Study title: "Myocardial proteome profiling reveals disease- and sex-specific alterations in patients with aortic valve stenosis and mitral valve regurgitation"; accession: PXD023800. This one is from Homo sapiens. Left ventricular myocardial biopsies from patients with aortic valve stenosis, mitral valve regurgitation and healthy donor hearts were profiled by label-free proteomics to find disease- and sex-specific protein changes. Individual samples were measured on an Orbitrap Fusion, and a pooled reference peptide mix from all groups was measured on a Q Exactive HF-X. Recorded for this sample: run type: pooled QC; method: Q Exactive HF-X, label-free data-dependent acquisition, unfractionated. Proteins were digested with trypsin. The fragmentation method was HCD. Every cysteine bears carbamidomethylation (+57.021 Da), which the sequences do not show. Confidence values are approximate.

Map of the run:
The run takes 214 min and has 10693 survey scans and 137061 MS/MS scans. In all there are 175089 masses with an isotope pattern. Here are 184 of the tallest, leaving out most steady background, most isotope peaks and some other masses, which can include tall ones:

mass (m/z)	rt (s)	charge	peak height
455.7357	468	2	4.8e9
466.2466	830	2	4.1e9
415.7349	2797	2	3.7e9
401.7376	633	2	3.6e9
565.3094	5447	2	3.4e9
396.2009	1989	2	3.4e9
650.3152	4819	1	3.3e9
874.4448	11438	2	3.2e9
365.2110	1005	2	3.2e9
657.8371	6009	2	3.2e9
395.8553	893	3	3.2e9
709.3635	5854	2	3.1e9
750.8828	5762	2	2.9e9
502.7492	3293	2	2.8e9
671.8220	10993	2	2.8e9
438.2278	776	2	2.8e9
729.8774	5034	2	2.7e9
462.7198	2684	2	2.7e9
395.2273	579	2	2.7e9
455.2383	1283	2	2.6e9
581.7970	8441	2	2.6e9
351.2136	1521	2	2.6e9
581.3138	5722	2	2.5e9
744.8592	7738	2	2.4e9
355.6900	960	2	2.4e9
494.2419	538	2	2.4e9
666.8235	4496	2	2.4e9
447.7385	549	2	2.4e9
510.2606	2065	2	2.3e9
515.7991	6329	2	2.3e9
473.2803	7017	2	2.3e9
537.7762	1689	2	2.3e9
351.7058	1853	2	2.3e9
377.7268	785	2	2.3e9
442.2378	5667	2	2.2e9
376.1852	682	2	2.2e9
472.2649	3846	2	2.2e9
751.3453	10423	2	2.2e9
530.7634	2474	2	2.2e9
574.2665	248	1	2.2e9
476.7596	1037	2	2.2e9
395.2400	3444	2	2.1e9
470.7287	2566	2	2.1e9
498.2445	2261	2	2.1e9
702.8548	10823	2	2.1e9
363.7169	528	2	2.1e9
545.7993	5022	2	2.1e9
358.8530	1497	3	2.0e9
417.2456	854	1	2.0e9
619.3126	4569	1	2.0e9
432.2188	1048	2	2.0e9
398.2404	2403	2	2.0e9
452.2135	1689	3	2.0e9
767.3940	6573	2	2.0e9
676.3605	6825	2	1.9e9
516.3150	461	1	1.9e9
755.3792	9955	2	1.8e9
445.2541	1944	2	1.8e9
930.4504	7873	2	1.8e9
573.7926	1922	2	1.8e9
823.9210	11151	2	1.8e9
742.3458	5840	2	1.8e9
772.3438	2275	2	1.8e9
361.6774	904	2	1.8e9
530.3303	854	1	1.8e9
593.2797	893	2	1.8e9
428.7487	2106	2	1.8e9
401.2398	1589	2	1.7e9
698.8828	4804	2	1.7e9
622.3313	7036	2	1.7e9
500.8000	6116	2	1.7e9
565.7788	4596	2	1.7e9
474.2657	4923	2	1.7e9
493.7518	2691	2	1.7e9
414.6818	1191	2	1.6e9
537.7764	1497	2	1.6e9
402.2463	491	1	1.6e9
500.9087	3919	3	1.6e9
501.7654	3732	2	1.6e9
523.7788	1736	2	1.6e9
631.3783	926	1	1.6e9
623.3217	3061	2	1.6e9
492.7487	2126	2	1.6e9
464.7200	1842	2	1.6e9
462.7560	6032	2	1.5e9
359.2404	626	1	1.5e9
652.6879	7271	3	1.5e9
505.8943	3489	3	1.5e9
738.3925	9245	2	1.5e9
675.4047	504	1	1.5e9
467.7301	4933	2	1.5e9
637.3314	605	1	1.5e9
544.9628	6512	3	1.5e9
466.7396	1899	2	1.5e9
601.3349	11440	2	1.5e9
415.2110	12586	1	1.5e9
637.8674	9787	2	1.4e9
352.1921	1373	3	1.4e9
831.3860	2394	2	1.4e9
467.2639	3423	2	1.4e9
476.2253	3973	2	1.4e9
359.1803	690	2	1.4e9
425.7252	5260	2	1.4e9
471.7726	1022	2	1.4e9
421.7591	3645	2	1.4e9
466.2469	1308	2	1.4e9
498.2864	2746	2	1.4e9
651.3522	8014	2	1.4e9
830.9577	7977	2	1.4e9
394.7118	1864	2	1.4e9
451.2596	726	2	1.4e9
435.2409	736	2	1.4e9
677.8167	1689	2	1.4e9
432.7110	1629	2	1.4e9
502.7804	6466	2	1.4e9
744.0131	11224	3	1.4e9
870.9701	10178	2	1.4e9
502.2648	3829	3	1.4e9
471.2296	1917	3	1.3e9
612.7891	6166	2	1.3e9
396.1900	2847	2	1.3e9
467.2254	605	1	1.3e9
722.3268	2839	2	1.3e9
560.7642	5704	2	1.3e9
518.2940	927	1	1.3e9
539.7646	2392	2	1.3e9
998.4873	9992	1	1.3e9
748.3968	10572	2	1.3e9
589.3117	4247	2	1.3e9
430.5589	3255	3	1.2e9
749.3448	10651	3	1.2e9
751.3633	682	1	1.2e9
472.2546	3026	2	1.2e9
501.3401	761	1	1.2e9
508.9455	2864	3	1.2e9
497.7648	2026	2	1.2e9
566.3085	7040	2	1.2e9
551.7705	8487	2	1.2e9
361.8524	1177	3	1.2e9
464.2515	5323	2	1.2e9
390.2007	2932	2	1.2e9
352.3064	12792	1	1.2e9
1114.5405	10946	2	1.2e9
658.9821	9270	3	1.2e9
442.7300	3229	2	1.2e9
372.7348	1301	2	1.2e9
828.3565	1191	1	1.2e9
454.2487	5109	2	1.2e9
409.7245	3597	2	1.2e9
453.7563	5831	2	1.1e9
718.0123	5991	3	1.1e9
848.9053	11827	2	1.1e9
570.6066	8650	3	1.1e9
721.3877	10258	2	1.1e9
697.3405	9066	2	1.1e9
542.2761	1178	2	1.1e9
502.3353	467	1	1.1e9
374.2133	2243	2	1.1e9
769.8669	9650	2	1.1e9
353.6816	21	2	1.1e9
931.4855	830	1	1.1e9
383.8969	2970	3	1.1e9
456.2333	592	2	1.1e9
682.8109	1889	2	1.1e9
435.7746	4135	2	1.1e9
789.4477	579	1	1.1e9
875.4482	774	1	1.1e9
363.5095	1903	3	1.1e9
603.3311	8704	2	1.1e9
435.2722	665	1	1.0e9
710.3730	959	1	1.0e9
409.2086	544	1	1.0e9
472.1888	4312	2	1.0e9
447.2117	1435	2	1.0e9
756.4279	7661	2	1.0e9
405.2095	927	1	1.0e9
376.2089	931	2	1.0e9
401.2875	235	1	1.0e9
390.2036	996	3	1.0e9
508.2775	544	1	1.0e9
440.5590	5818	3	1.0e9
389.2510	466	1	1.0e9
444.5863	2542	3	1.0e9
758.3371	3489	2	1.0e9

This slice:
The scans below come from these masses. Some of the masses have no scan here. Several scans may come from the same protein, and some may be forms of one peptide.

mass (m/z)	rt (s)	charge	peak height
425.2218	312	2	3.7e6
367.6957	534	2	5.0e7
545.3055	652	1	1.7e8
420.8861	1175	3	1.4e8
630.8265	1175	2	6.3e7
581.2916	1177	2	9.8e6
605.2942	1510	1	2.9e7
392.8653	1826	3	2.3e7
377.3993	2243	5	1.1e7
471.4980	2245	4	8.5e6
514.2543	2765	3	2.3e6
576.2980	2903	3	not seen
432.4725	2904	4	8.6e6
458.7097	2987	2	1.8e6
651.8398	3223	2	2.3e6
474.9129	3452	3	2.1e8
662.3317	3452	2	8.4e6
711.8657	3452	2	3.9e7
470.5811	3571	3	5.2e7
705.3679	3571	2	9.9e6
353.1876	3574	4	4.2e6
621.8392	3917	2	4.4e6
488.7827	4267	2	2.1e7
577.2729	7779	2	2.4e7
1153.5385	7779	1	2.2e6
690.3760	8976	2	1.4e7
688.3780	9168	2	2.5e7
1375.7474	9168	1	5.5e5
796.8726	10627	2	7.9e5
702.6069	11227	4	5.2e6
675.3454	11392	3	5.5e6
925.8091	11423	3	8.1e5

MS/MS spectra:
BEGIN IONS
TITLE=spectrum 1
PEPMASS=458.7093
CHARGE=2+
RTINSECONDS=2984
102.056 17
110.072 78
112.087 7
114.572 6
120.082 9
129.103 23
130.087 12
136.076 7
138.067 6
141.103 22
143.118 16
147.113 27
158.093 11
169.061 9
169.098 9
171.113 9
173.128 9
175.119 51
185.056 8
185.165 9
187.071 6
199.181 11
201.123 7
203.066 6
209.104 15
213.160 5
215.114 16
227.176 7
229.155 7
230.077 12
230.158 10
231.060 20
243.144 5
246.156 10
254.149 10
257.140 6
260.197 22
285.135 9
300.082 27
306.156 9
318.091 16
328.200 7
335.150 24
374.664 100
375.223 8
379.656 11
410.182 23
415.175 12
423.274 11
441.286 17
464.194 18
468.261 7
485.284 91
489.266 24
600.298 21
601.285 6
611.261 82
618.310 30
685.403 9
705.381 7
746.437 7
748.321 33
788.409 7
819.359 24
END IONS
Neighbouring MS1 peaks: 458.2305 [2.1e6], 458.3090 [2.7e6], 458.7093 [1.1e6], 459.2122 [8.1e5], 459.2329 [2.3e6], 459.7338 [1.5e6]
Marked peaks:
175.119 → y1
335.150 → y2
464.194 → y3
611.261 → y4
748.321 → y5
374.664 → y5²⁺
819.359 → y6
410.182 → y6²⁺
169.098 → b2
306.156 → b3
158.093 → y1-NH3
141.103 → a2
209.104 → internal-AH
257.140 → internal-HF-CO
285.135 → internal-HF
102.056 → immonium E
110.072 → immonium H
112.087 → immonium R-NH3
120.082 → immonium F
Suggested sequence: PAHFECR
Certainty: firm

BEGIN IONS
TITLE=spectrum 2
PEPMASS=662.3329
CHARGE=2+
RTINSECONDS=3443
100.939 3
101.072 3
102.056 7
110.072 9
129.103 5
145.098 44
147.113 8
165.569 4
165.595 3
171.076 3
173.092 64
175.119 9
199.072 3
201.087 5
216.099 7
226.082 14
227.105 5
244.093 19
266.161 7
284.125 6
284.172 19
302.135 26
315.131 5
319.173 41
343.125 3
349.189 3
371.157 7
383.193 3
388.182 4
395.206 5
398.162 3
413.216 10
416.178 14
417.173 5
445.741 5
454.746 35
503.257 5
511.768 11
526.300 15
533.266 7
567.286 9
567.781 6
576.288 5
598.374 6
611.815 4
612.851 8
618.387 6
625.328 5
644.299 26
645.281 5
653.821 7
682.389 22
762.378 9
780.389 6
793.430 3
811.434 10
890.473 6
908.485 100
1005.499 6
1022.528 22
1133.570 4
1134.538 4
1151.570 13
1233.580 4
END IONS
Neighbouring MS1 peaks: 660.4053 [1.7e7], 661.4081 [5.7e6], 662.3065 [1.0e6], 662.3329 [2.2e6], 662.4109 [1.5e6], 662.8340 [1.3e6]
Marked peaks:
147.113 → y1
284.172 → y2
413.216 → y3
526.300 → y4
682.389 → y6
811.434 → y7
908.485 → y8
454.746 → y8²⁺
1022.528 → y9
511.768 → y9²⁺
1151.570 → y10
576.288 → y10²⁺
173.092 → b2
302.135 → b3
416.178 → b4
129.103 → y1-H2O
266.161 → y2-H2O
395.206 → y3-H2O
890.473 → y8-H2O
445.741 → y8-H2O²⁺
1005.499 → y9-NH3
503.257 → y9-NH3²⁺
1133.570 → y10-H2O
1134.538 → y10-NH3
567.286 → y10-H2O²⁺
567.781 → y10-NH3²⁺
284.125 → b3-H2O
145.098 → a2
388.182 → a4
653.821 → prec-NH3²⁺
201.087 → internal-AE
216.099 → internal-EN-CO
226.082 → internal-EN-H2O
227.105 → internal-PE
244.093 → internal-EN
315.131 → internal-AEN
383.193 → internal-PEGV
102.056 → immonium E
110.072 → immonium H
Suggested sequence: TAENPEGVIEHK
Certainty: firm

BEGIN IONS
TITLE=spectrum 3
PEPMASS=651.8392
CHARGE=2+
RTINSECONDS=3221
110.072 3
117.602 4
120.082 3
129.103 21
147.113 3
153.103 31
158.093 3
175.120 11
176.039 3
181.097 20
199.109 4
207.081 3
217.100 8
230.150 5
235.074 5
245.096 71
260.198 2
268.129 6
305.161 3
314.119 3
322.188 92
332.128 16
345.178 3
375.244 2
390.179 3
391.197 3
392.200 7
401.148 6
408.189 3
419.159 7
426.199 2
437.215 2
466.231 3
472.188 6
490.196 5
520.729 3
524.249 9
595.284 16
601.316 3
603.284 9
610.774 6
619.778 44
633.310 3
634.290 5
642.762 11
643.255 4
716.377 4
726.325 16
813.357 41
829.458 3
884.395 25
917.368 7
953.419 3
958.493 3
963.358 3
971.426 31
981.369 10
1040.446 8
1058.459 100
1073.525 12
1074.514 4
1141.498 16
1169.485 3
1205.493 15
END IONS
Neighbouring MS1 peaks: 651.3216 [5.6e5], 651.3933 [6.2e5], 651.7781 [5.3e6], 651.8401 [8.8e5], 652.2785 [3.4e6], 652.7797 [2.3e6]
Marked peaks:
147.113 → y1
466.231 → y3
603.284 → y4
716.377 → y5
829.458 → y6
958.493 → y7
1073.525 → y8
601.316 → y9²⁺
230.150 → b2
345.178 → b3
129.103 → y1-H2O
110.072 → immonium H
Suggested sequence: TKDELLHW(diox)TK
Certainty: tentative

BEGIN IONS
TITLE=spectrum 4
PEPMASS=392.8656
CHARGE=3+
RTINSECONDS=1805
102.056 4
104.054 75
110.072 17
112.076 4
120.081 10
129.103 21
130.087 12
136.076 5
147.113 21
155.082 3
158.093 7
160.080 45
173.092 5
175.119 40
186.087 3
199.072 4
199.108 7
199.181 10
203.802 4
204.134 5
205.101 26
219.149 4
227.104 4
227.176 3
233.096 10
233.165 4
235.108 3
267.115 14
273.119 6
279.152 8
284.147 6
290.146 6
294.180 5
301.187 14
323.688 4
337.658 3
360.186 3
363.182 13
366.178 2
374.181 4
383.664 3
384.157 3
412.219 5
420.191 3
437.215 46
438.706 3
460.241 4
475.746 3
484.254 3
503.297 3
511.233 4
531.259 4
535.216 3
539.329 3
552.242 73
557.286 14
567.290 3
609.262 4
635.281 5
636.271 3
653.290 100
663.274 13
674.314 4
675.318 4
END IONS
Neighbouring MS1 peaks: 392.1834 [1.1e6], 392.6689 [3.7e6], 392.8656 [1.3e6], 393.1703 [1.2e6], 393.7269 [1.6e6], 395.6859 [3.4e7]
Marked peaks:
147.113 → y1
204.134 → y2
301.187 → y3
567.290 → y5
284.147 → y5²⁺
475.746 → y8²⁺
227.104 → b2
511.233 → b4
374.181 → b6²⁺
438.706 → b7²⁺
129.103 → y1-H2O
130.087 → y1-NH3
412.219 → y4-H2O
531.259 → y9-H2O²⁺
199.108 → a2
102.056 → immonium E
110.072 → immonium H
120.081 → immonium F
Suggested sequence: PEFHVHEPGK
Certainty: good

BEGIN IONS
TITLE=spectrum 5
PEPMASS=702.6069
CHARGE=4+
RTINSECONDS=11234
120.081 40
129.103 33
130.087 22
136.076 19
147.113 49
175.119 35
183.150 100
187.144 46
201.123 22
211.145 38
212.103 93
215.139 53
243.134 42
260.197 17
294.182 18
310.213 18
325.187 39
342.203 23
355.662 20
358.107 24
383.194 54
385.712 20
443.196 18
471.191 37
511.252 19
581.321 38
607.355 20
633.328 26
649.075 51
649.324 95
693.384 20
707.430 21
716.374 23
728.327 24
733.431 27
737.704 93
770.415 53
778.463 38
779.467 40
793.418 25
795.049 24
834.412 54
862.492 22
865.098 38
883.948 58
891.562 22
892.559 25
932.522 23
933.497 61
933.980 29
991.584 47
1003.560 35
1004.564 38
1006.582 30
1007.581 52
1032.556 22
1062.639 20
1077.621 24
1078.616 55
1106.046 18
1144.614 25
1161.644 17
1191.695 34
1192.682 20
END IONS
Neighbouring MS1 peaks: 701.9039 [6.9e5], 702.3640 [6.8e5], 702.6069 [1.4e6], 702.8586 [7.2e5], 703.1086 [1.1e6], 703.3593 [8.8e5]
Marked peaks:
175.119 → y1
770.415 → y7
385.712 → y7²⁺
834.412 → y14²⁺
883.948 → y15²⁺
1106.046 → y19²⁺
737.704 → y19³⁺
795.049 → y21³⁺
865.098 → y23³⁺
649.075 → y23⁴⁺
215.139 → b2
294.182 → b3-H2O
187.144 → a2
383.194 → internal-PIGD
649.324 → y23⁴⁺ M+1
Suggested sequence: LTPIGDPTM(ox)VVEW(diox)LHDGKPLEAANR
Certainty: speculative
Could also be: LTPIGDP(ox)TMVVEW(diox)LHDGKPLEAANR (speculative)
The fragments leave the site open.

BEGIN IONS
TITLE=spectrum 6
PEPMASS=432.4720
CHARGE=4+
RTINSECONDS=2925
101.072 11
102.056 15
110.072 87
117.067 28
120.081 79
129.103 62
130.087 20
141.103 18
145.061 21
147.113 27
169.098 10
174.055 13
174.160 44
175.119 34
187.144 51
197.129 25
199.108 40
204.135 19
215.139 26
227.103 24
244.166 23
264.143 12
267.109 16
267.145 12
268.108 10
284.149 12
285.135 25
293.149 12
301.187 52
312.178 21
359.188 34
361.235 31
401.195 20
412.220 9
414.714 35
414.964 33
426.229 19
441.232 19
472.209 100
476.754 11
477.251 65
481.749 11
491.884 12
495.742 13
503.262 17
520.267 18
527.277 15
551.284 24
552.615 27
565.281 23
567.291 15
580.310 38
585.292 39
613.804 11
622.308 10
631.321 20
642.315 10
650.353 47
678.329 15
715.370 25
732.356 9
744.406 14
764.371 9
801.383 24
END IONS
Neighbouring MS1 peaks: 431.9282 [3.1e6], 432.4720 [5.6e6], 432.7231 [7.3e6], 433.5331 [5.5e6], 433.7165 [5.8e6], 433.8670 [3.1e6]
Against scan 4, this peptide measures about 550.28 Da heavier. The peaks in common include that scan's y1, y2, y3, y5 and y5²⁺.
Marked peaks:
147.113 → y1
204.135 → y2
301.187 → y3
567.291 → y5
284.149 → y5²⁺
715.370 → y12²⁺
477.251 → y12³⁺
520.267 → y13³⁺
552.615 → y14³⁺
414.714 → y14⁴⁺
169.098 → b2
129.103 → y1-H2O
130.087 → y1-NH3
412.220 → y4-H2O
267.145 → b5-H2O²⁺
631.321 → b6-NH3
141.103 → a2
102.056 → immonium E
110.072 → immonium H
120.081 → immonium F
414.964 → y14⁴⁺ M+1
Suggested sequence: APEPRPEFHVHEPGK
Certainty: firm

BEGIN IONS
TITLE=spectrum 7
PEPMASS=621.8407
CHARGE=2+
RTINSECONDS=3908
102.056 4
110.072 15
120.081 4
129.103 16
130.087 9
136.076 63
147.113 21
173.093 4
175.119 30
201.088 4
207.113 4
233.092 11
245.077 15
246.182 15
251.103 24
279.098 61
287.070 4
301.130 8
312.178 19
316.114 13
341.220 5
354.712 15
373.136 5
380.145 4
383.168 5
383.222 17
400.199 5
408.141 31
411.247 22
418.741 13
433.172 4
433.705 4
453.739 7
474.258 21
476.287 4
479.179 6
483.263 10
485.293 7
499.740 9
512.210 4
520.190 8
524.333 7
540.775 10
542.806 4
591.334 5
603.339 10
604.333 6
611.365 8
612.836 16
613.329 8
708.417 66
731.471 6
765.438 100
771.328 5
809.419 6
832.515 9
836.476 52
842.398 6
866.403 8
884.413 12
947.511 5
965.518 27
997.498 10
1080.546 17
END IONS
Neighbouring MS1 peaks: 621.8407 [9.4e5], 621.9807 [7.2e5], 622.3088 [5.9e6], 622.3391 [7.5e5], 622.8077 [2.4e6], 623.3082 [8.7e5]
Marked peaks:
147.113 → y1
246.182 → y2
731.471 → y7
832.515 → y8
485.293 → y9²⁺
542.806 → y10²⁺
512.210 → b5
771.328 → b8
884.413 → b9
997.498 → b10
129.103 → y1-H2O
130.087 → y1-NH3
476.287 → y9-H2O²⁺
866.403 → b9-H2O
433.705 → b9-H2O²⁺
612.836 → prec-H2O²⁺
613.329 → prec-NH3²⁺
110.072 → immonium H
Suggested sequence: GTDHTSATLIVK
Certainty: firm

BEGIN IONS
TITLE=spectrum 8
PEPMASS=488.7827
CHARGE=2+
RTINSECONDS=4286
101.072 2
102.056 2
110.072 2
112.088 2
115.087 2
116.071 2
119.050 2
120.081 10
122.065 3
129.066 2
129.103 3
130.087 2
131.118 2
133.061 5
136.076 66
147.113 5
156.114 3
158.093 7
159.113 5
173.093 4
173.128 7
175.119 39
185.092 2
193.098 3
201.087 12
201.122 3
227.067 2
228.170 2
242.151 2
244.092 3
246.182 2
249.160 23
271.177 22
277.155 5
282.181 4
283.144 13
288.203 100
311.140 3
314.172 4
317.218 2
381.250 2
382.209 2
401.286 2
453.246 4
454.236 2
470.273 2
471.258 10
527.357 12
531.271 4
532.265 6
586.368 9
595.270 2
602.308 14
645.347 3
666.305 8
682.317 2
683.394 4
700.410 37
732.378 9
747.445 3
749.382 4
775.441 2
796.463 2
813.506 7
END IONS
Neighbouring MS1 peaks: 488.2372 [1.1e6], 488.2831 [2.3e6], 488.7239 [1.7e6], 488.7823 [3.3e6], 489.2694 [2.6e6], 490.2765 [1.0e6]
Marked peaks:
175.119 → y1
288.203 → y2
401.286 → y3
586.368 → y5
700.410 → y6
277.155 → b2
158.093 → y1-NH3
271.177 → y2-NH3
796.463 → y7-NH3
249.160 → a2
242.151 → internal-QL
101.072 → immonium Q
112.088 → immonium R-NH3
136.076 → immonium Y
Suggested sequence: YLNGQLIR
Certainty: firm

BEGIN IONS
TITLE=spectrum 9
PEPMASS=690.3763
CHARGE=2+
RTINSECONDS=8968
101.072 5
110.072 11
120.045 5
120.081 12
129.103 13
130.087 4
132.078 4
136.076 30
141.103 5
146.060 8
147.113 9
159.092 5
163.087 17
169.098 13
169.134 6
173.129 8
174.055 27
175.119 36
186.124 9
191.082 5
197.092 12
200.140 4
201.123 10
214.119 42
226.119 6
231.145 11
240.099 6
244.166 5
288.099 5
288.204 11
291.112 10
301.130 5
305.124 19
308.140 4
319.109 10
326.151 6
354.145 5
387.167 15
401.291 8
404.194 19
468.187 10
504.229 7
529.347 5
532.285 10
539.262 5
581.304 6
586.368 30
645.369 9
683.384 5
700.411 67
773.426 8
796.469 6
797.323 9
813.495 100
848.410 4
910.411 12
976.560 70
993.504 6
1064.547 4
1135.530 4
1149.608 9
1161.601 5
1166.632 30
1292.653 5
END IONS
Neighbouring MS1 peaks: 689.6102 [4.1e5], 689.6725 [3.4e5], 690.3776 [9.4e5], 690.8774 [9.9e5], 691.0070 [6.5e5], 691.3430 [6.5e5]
Against scan 8, the neutral mass is about 403.19 Da heavier. The peaks in common include that scan's y1, y2, y3, y5 and y6.
Marked peaks:
175.119 → y1
288.204 → y2
401.291 → y3
529.347 → y4
586.368 → y5
700.411 → y6
813.495 → y7
976.560 → y8
1166.632 → y9
214.119 → b2
404.194 → b3
683.384 → y6-NH3
796.469 → y7-NH3
1149.608 → y9-NH3
197.092 → b2-NH3
387.167 → b3-NH3
186.124 → a2
305.124 → internal-NW(kyn)
326.151 → internal-W(kyn)Y-CO
354.145 → internal-W(kyn)Y
468.187 → internal-NW(kyn)Y
101.072 → immonium Q
136.076 → immonium Y
159.092 → immonium W
Suggested sequence: VNW(kyn)YLNGQLIR
Certainty: good

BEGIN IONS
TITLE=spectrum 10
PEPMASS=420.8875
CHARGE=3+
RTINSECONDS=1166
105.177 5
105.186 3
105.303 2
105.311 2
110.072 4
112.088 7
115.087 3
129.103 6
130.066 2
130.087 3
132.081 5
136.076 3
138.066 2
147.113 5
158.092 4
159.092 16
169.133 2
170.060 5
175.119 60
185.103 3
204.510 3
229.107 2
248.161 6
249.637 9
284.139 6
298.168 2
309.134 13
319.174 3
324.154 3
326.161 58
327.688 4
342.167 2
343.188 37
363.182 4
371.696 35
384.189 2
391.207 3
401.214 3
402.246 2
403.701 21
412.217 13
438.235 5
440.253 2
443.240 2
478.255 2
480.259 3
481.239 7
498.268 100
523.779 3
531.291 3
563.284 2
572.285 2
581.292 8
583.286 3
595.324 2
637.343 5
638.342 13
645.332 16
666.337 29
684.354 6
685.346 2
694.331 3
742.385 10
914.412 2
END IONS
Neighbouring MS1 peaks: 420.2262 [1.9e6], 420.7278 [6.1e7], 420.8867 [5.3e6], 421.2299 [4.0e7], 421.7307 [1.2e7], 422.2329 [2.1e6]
Marked peaks:
147.113 → y1
248.161 → y2
478.255 → y4
694.331 → y6
523.779 → y9²⁺
581.292 → y10²⁺
129.103 → y1-H2O
130.087 → y1-NH3
572.285 → y10-H2O²⁺
112.088 → immonium R-NH3
Suggested sequence: VDRPVDTTETK
Certainty: good

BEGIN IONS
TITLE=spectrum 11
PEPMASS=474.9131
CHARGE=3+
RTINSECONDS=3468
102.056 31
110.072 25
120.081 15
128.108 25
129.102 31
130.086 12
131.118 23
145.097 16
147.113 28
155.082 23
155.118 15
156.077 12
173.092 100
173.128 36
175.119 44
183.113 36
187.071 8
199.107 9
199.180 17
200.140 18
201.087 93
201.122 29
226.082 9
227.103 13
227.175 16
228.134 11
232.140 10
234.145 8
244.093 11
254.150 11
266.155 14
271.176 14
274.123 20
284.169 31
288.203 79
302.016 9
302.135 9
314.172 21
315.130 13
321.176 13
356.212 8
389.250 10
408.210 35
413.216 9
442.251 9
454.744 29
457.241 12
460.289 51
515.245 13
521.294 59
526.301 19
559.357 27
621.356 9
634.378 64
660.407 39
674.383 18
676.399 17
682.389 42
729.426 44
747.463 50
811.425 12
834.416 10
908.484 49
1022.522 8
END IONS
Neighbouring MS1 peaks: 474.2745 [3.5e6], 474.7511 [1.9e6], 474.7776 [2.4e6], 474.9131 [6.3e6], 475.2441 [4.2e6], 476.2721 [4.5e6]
Against scan 2, this peptide measures about 99.07 Da heavier. The two peak together, so the shorter may have broken off the longer in the ion source. Shared peaks include that scan's y2, y3, y4, y6, y7, y8, y8²⁺ and y9. Shifted by that mass: scan 2's b4 to 515.245 (b5 here).
Marked peaks:
147.113 → y1
284.169 → y2
413.216 → y3
526.301 → y4
682.389 → y6
811.425 → y7
908.484 → y8
454.744 → y8²⁺
1022.522 → y9
201.122 → b2
515.245 → b5
129.102 → y1-H2O
130.086 → y1-NH3
183.113 → b2-H2O
254.150 → b3-H2O
173.128 → a2
302.135 → internal-TAE
315.130 → internal-AEN
102.056 → immonium E
110.072 → immonium H
Suggested sequence: VTAENPEGVIEHK
Certainty: firm

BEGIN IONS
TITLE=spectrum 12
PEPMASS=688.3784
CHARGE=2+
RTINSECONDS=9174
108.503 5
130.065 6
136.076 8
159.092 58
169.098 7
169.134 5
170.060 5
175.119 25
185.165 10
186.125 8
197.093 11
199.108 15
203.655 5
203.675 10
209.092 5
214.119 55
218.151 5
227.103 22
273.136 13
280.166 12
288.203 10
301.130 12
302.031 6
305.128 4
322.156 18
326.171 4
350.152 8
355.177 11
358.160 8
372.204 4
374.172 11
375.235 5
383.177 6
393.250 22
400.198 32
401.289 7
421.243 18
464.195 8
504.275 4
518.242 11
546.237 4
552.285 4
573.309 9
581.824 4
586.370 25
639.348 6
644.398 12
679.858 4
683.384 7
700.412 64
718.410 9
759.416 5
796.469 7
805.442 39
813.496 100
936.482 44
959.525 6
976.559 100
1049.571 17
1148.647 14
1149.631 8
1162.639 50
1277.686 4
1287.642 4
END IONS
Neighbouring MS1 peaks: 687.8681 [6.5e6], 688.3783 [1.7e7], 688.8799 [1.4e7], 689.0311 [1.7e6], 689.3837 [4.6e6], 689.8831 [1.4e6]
Against scan 9, the neutral mass is about 4.00 Da lighter. Shared peaks include that scan's b2, y1, y2, y3, y5, y6, y7 and y8. Shifted by that mass: scan 9's b3 to 400.198, y9 to 1162.639.
Marked peaks:
175.119 → y1
288.203 → y2
401.289 → y3
586.370 → y5
700.412 → y6
813.496 → y7
976.559 → y8
1162.639 → y9
581.824 → y9²⁺
214.119 → b2
400.198 → b3
683.384 → y6-NH3
796.469 → y7-NH3
959.525 → y8-NH3
573.309 → y9-NH3²⁺
197.093 → b2-NH3
546.237 → b4-NH3
186.125 → a2
372.204 → a3
273.136 → internal-NW-CO
301.130 → internal-NW
322.156 → internal-WY-CO
350.152 → internal-WY
464.195 → internal-NWY
136.076 → immonium Y
159.092 → immonium W
Suggested sequence: VNWYLNGQLIR
Certainty: firm

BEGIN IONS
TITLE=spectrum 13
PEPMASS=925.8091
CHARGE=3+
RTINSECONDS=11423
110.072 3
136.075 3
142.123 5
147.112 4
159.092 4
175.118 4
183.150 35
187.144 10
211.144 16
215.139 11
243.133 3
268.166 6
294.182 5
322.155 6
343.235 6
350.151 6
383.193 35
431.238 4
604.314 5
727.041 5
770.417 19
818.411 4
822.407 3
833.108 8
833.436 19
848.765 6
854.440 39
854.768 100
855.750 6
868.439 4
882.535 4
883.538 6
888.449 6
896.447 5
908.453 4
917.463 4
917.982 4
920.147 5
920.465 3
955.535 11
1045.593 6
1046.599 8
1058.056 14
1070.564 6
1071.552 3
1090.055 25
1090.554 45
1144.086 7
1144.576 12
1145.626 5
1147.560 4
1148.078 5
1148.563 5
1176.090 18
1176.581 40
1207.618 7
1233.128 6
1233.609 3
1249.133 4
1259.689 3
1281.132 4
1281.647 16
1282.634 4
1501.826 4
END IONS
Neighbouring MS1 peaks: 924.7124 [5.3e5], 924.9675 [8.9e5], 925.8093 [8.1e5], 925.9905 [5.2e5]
Marked peaks:
175.118 → y1
431.238 → y4
770.417 → y7
955.535 → y9
1070.564 → y10
1207.618 → y11
604.314 → y11²⁺
818.411 → y14²⁺
1090.055 → y19²⁺
1147.560 → y20²⁺
1176.090 → y21²⁺
1281.132 → y23²⁺
215.139 → b2
1058.056 → y19-CH4SO²⁺
1144.086 → y21-CH4SO²⁺
294.182 → b3-H2O
187.144 → a2
920.147 → prec-NH3³⁺
268.166 → internal-PIG
383.193 → internal-PIGD
110.072 → immonium H
159.092 → immonium W
1090.554 → y19²⁺ M+1
Suggested sequence: LTPIGDPTM(ox)VVEWLHDGKPLEAANR
Certainty: good

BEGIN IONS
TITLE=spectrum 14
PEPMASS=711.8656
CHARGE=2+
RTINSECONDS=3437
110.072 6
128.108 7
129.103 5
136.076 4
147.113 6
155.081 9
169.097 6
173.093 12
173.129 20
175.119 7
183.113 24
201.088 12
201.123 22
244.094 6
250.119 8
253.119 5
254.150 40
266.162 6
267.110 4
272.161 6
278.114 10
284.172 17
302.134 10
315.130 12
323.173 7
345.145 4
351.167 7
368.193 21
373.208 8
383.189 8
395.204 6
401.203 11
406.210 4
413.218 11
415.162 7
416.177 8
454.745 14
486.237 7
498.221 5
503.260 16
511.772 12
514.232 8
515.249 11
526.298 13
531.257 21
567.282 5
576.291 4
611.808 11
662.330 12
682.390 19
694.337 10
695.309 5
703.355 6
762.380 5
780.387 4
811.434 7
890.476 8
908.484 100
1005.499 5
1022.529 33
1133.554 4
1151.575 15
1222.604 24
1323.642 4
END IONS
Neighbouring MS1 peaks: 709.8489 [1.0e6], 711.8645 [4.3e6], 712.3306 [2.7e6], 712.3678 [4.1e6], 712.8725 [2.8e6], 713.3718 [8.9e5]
The same neutral mass as scan 11, at another charge. The peaks in common include that scan's y2, y3, y4, y6, y7, y8, y8²⁺ and y9.
Marked peaks:
147.113 → y1
284.172 → y2
413.218 → y3
526.298 → y4
682.390 → y6
811.434 → y7
908.484 → y8
454.745 → y8²⁺
1022.529 → y9
511.772 → y9²⁺
1151.575 → y10
576.291 → y10²⁺
1222.604 → y11
611.808 → y11²⁺
1323.642 → y12
662.330 → y12²⁺
201.123 → b2
272.161 → b3
401.203 → b4
515.249 → b5
129.103 → y1-H2O
266.162 → y2-H2O
395.204 → y3-H2O
890.476 → y8-H2O
1005.499 → y9-NH3
503.260 → y9-NH3²⁺
1133.554 → y10-H2O
567.282 → y10-H2O²⁺
183.113 → b2-H2O
254.150 → b3-H2O
383.189 → b4-H2O
498.221 → b5-NH3
173.129 → a2
373.208 → a4
703.355 → prec-NH3²⁺
155.081 → internal-TA-H2O
173.093 → internal-TA
201.088 → internal-AE
244.094 → internal-EN
267.110 → internal-EH
302.134 → internal-TAE
315.130 → internal-AEN
416.177 → internal-TAEN
110.072 → immonium H
Suggested sequence: VTAENPEGVIEHK
Certainty: firm

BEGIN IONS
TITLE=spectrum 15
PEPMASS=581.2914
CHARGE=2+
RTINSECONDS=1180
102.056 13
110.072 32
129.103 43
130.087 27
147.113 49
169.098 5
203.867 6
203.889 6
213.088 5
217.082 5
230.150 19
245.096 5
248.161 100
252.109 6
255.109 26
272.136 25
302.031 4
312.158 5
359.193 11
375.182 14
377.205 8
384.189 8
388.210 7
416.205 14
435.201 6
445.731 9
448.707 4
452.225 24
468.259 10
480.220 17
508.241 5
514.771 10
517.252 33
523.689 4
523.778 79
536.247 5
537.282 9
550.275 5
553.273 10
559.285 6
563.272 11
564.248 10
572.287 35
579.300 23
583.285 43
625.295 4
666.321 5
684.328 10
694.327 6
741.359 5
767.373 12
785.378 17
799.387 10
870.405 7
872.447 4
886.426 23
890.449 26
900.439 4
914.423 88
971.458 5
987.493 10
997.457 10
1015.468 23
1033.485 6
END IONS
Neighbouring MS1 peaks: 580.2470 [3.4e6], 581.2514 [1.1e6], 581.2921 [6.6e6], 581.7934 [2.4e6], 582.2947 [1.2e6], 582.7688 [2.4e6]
Against scan 10, this peptide measures about 99.07 Da lighter. The two peak together, so the shorter may have broken off the longer in the ion source. The peaks in common include scan 10's y1, y2, y6 and y9²⁺.
Marked peaks:
147.113 → y1
248.161 → y2
377.205 → y3
579.300 → y5
694.327 → y6
890.449 → y8
445.731 → y8²⁺
523.778 → y9²⁺
272.136 → b2
468.259 → b4
583.285 → b5
684.328 → b6
785.378 → b7
914.423 → b8
1015.468 → b9
508.241 → b9²⁺
129.103 → y1-H2O
130.087 → y1-NH3
230.150 → y2-H2O
359.193 → y3-H2O
514.771 → y9-H2O²⁺
255.109 → b2-NH3
666.321 → b6-H2O
767.373 → b7-H2O
384.189 → b7-H2O²⁺
448.707 → b8-H2O²⁺
997.457 → b9-H2O
886.426 → a8
572.287 → prec-H2O²⁺
217.082 → internal-DT
312.158 → internal-PVD
102.056 → immonium E
Suggested sequence: DRPVDTTETK
Certainty: firm

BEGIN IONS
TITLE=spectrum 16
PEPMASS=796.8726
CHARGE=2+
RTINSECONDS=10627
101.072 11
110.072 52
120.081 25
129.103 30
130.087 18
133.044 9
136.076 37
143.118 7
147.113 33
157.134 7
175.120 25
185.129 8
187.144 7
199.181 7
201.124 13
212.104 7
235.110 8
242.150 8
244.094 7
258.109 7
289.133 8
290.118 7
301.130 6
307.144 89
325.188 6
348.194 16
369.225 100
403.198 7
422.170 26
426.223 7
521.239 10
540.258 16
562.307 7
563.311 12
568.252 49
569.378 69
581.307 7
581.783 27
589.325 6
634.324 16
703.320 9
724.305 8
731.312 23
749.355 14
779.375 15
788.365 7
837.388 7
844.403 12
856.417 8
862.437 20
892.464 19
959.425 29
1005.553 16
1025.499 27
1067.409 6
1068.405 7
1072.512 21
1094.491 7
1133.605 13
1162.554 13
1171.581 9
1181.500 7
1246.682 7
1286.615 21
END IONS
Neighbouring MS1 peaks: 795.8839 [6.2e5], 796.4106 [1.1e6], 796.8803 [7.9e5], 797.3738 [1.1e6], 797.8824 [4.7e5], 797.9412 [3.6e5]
Marked peaks:
147.113 → y1
307.144 → y2
422.170 → y3
521.239 → y4
634.324 → y5
749.355 → y6
862.437 → y7
1025.499 → y8
1162.554 → y9
581.783 → y9²⁺
568.252 → b5
731.312 → b6
844.403 → b7
959.425 → b8
1072.512 → b9
1171.581 → b10
1286.615 → b11
129.103 → y1-H2O
130.087 → y1-NH3
289.133 → y2-H2O
290.118 → a3
540.258 → a5
703.320 → a6
788.365 → prec-NH3²⁺
301.130 → internal-HY
110.072 → immonium H
133.044 → immonium C(cam)
136.076 → immonium Y
Suggested sequence: YD(-h2o)GIHYLDIVDCK
Certainty: good

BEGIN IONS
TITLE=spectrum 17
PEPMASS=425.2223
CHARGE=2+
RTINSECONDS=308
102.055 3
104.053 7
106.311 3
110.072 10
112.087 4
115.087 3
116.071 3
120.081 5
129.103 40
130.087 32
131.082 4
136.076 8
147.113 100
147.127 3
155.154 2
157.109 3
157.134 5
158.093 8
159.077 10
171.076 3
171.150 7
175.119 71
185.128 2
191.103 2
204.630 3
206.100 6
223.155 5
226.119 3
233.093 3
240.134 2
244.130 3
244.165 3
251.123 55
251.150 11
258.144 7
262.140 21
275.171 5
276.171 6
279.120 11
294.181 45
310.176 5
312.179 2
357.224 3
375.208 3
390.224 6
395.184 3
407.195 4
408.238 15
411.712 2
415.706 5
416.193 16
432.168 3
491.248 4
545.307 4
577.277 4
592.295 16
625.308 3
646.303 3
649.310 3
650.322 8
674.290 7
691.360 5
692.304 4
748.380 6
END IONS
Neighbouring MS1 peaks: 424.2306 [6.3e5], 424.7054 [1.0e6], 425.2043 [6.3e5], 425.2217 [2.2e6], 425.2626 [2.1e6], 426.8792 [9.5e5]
Marked peaks:
147.113 → y1
275.171 → y2
491.248 → y4
592.295 → y5
691.360 → y6
748.380 → y7
159.077 → b2
258.144 → b3
129.103 → y1-H2O
130.087 → y1-NH3
240.134 → b3-H2O
131.082 → a2
Suggested sequence: TGVTTDQK
Certainty: good

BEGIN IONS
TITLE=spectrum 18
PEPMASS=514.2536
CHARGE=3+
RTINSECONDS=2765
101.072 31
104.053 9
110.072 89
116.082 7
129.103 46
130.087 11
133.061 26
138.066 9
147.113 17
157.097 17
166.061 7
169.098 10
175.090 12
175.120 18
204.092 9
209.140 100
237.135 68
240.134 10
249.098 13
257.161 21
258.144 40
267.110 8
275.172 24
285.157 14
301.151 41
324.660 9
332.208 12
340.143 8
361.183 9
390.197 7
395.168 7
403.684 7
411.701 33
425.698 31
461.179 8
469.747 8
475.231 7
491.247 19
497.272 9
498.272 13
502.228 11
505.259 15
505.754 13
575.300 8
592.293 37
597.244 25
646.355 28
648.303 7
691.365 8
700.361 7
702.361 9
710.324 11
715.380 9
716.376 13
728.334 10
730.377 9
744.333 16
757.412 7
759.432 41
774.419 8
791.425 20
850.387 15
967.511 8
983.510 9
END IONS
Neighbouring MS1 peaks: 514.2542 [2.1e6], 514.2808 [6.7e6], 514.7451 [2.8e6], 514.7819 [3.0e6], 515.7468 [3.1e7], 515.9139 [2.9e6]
Compared with scan 17, this peptide measures about 691.31 Da heavier. Recurring here: that scan's y1, y2, y4, y5 and y6. Moved by the same mass: that scan's b2 to 850.387 (b9 here).
Marked peaks:
147.113 → y1
275.172 → y2
390.197 → y3
491.247 → y4
592.293 → y5
691.365 → y6
340.143 → b3
597.244 → b6
710.324 → b7
850.387 → b9
425.698 → b9²⁺
475.231 → b10²⁺
129.103 → y1-H2O
130.087 → y1-NH3
257.161 → y2-H2O
258.144 → y2-NH3
730.377 → y7-H2O
175.090 → a2
240.134 → internal-T(-h2o)GV
395.168 → internal-AHEG
101.072 → immonium Q
104.053 → immonium M
110.072 → immonium H
Suggested sequence: MAHEGALT(-h2o)GVTTDQK
Certainty: fair

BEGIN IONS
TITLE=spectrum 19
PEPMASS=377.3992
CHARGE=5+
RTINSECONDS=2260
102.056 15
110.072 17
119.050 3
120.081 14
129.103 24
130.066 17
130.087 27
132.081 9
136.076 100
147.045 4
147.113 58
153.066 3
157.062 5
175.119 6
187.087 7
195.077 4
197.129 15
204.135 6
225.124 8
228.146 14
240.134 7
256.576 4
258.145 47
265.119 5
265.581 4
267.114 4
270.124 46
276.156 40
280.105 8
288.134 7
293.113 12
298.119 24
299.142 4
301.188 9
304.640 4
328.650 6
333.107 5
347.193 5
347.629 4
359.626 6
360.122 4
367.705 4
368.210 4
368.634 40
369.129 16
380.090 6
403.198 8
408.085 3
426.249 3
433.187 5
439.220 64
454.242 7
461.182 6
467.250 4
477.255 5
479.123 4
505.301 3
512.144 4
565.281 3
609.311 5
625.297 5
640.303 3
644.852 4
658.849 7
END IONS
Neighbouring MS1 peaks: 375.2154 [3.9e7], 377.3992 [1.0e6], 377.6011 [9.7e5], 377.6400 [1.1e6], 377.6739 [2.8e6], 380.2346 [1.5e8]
Against scan 6, this peptide measures about 156.10 Da heavier. The peaks in common include that scan's y1, y2, y3 and y12³⁺.
Marked peaks:
147.113 → y1
204.135 → y2
301.188 → y3
477.255 → y12³⁺
228.146 → b2
454.242 → b4
467.250 → b8²⁺
609.311 → b10²⁺
658.849 → b11²⁺
129.103 → y1-H2O
130.087 → y1-NH3
426.249 → a4
102.056 → immonium E
110.072 → immonium H
120.081 → immonium F
Suggested sequence: RAPEPRPEFHVHEPGK
Certainty: firm

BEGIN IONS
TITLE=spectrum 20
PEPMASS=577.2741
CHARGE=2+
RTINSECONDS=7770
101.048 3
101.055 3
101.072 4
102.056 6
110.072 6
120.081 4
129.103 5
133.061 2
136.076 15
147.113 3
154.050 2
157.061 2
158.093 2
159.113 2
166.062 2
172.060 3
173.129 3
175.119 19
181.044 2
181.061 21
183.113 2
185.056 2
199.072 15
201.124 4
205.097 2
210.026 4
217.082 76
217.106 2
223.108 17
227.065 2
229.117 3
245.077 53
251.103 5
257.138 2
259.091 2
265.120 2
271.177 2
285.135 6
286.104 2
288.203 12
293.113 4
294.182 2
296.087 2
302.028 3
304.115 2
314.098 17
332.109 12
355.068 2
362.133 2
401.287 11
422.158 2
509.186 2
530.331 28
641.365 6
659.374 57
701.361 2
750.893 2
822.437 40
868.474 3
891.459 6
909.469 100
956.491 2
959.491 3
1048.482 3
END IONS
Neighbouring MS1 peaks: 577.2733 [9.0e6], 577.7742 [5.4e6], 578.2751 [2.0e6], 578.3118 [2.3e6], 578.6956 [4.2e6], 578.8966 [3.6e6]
Marked peaks:
175.119 → y1
288.203 → y2
401.287 → y3
530.331 → y4
659.374 → y5
822.437 → y6
909.469 → y7
245.077 → b2
332.109 → b3
158.093 → y1-NH3
271.177 → y2-NH3
641.365 → y5-H2O
891.459 → y7-H2O
227.065 → b2-H2O
314.098 → b3-H2O
217.082 → a2
304.115 → a3
223.108 → internal-SY-CO
251.103 → internal-SY
259.091 → internal-EE
265.120 → internal-YE-CO
293.113 → internal-YE
422.158 → internal-YEE
509.186 → internal-ESYE
102.056 → immonium E
136.076 → immonium Y
Suggested sequence: DESYEELLR
Certainty: firm

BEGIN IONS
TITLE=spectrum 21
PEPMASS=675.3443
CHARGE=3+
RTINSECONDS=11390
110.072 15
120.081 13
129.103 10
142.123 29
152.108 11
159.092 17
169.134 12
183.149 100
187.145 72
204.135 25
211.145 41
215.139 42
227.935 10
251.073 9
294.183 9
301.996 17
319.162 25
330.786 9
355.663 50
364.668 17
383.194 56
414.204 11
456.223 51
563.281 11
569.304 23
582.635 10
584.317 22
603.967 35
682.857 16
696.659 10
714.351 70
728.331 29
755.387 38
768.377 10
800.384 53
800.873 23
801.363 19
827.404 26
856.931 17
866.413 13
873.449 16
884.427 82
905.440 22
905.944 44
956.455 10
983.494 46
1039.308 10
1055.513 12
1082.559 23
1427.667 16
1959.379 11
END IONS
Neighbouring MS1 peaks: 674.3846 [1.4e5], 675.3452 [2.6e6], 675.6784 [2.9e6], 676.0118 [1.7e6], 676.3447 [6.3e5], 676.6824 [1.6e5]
Relative to scan 13, the neutral mass is about 751.39 Da lighter. Recurring here: scan 13's b2. Shifted by that mass, divided by the ion's charge: that scan's y9 to 204.135 (y2 here), y10 to 319.162 (y3 here), y11 to 456.223 (y4 here), y19²⁺ to 714.351 (y12²⁺ here), y21²⁺ to 800.384 (y14²⁺ here).
Marked peaks:
204.135 → y2
319.162 → y3
456.223 → y4
569.304 → y5
755.387 → y6
884.427 → y7
983.494 → y8
1082.559 → y9
714.351 → y12²⁺
800.384 → y14²⁺
856.931 → y15²⁺
905.440 → y16²⁺
603.967 → y16³⁺
215.139 → b2
129.103 → y1-H2O
866.413 → y7-H2O
768.377 → y14-CH4SO²⁺
873.449 → y16-CH4SO²⁺
294.183 → b3-H2O
187.145 → a2
183.149 → internal-PI-CO
211.145 → internal-PI
383.194 → internal-PIGD
110.072 → immonium H
159.092 → immonium W
905.944 → y16²⁺ M+1
Suggested sequence: LTPIGDPTM(ox)VVEWLHDGK
Certainty: fair
Could also be: LTPIGDP(ox)TMVVEWLHDGK (speculative)
The fragments leave the site open.

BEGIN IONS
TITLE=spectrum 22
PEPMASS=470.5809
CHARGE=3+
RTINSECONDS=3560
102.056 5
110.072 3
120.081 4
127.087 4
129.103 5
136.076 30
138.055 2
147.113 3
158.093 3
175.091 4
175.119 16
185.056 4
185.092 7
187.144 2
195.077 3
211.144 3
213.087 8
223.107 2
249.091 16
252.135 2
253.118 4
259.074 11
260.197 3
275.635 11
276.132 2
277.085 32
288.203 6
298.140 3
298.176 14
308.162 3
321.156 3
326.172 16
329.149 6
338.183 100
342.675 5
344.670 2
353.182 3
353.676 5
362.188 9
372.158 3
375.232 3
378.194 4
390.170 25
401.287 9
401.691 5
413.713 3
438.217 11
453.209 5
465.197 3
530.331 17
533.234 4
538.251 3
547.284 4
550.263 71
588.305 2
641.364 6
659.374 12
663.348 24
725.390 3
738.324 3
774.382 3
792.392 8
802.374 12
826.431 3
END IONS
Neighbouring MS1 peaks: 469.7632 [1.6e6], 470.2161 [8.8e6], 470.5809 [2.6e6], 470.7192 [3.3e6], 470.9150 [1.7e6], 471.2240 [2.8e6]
Against scan 20, this peptide measures about 256.19 Da heavier. The peaks in common include scan 20's y1, y2, y3, y4 and y5. Shifted by that mass: that scan's b3 to 588.305 (b5 here).
Marked peaks:
175.119 → y1
288.203 → y2
401.287 → y3
530.331 → y4
659.374 → y5
129.103 → b2²⁺
588.305 → b5
158.093 → y1-NH3
641.364 → y5-H2O
102.056 → immonium E
136.076 → immonium Y
Suggested sequence: KKDESYEELLR
Certainty: firm
Likely co-fragmented peptide: M(ox)ELPDYR [z=2] - b2 277.085, y2 338.183, b3 390.170, y3 453.209, y4 550.263, y5 663.348, y6 792.392

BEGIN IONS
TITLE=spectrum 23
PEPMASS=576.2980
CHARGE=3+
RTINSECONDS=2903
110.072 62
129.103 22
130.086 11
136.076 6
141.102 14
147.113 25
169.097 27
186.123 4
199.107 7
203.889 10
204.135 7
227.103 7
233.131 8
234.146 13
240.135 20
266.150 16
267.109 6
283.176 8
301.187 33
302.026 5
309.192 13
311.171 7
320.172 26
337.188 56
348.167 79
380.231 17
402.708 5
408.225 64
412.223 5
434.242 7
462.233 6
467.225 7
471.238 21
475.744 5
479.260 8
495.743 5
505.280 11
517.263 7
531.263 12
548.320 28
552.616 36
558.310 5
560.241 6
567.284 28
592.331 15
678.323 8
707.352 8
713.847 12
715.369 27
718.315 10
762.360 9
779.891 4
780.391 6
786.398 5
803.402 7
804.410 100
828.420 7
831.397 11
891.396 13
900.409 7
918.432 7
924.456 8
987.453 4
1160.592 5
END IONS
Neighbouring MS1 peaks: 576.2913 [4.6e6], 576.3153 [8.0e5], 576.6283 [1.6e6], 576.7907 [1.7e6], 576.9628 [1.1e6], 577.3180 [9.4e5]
The same neutral mass as scan 6, at another charge and at about the same time. Recurring here: that scan's b2, y1, y2, y3, y5, y12²⁺ and y14³⁺.
Marked peaks:
147.113 → y1
204.135 → y2
301.187 → y3
567.284 → y5
803.402 → y7
475.744 → y8²⁺
715.369 → y12²⁺
779.891 → y13²⁺
828.420 → y14²⁺
552.616 → y14³⁺
169.097 → b2
924.456 → b8
531.263 → b9²⁺
1160.592 → b10
713.847 → b12²⁺
762.360 → b13²⁺
129.103 → y1-H2O
130.086 → y1-NH3
186.123 → y2-H2O
283.176 → y3-H2O
412.223 → y4-H2O
786.398 → y7-NH3
467.225 → y8-NH3²⁺
141.102 → a2
110.072 → immonium H
780.391 → y13²⁺ M+1
Suggested sequence: APEPRPEFHVHEPGK
Certainty: good

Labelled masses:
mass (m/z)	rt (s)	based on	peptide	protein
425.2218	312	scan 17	TGVTTDQK	TTN
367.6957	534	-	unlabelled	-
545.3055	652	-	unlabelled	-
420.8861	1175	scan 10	VDRPVDTTETK	TTN
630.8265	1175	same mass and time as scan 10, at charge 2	VDRPVDTTETK	TTN
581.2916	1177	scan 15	DRPVDTTETK	TTN
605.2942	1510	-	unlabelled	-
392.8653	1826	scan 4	PEFHVHEPGK	TTN
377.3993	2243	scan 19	RAPEPRPEFHVHEPGK	TTN
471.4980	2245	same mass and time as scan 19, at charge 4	RAPEPRPEFHVHEPGK	TTN
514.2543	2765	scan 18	MAHEGALT(-h2o)GVTTDQK (uncertain)	TTN, if the peptide is right
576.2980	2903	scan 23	APEPRPEFHVHEPGK	TTN
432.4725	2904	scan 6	APEPRPEFHVHEPGK	TTN
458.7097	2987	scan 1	PAHFECR	TTN
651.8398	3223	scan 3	TKDELLHW(diox)TK (only a guess)	TTN, if the peptide is right
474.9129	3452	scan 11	VTAENPEGVIEHK	TTN
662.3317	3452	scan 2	TAENPEGVIEHK	TTN
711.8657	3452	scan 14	VTAENPEGVIEHK	TTN
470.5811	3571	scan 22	KKDESYEELLR	TTN
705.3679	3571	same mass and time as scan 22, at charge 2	KKDESYEELLR	TTN
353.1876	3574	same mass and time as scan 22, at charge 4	KKDESYEELLR	TTN
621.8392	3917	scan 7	GTDHTSATLIVK	TTN
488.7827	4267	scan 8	YLNGQLIR	TTN
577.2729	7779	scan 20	DESYEELLR	TTN
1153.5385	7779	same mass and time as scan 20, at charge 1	DESYEELLR	TTN
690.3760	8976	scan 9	VNW(kyn)YLNGQLIR	TTN
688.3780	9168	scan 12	VNWYLNGQLIR	TTN
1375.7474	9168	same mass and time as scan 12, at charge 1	VNWYLNGQLIR	TTN
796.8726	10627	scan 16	YD(-h2o)GIHYLDIVDCK	TTN
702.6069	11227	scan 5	LTPIGDPTM(ox)VVEW(diox)LHDGKPLEAANR (only a guess)	TTN, if the peptide is right
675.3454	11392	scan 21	LTPIGDPTM(ox)VVEWLHDGK (site uncertain)	TTN
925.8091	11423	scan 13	LTPIGDPTM(ox)VVEWLHDGKPLEAANR	TTN

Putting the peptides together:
- Scans 1, 2, 4, 6, 7, 8, 9, 10, 11, 12, 13, 14, 15, 16, 17, 19, 20, 21, 22 and 23: 17 peptides of Titin (TTN, Q8WZ42). These scans cover residues 1719-1750, 1784-1795, 1829-1836, 1872-1882, 1891-1903, 1912-1924, 1941-1956, 1964-1974 and 2022-2032 of its 34350 residues. Scans 3, 5 and 18 may belong here too.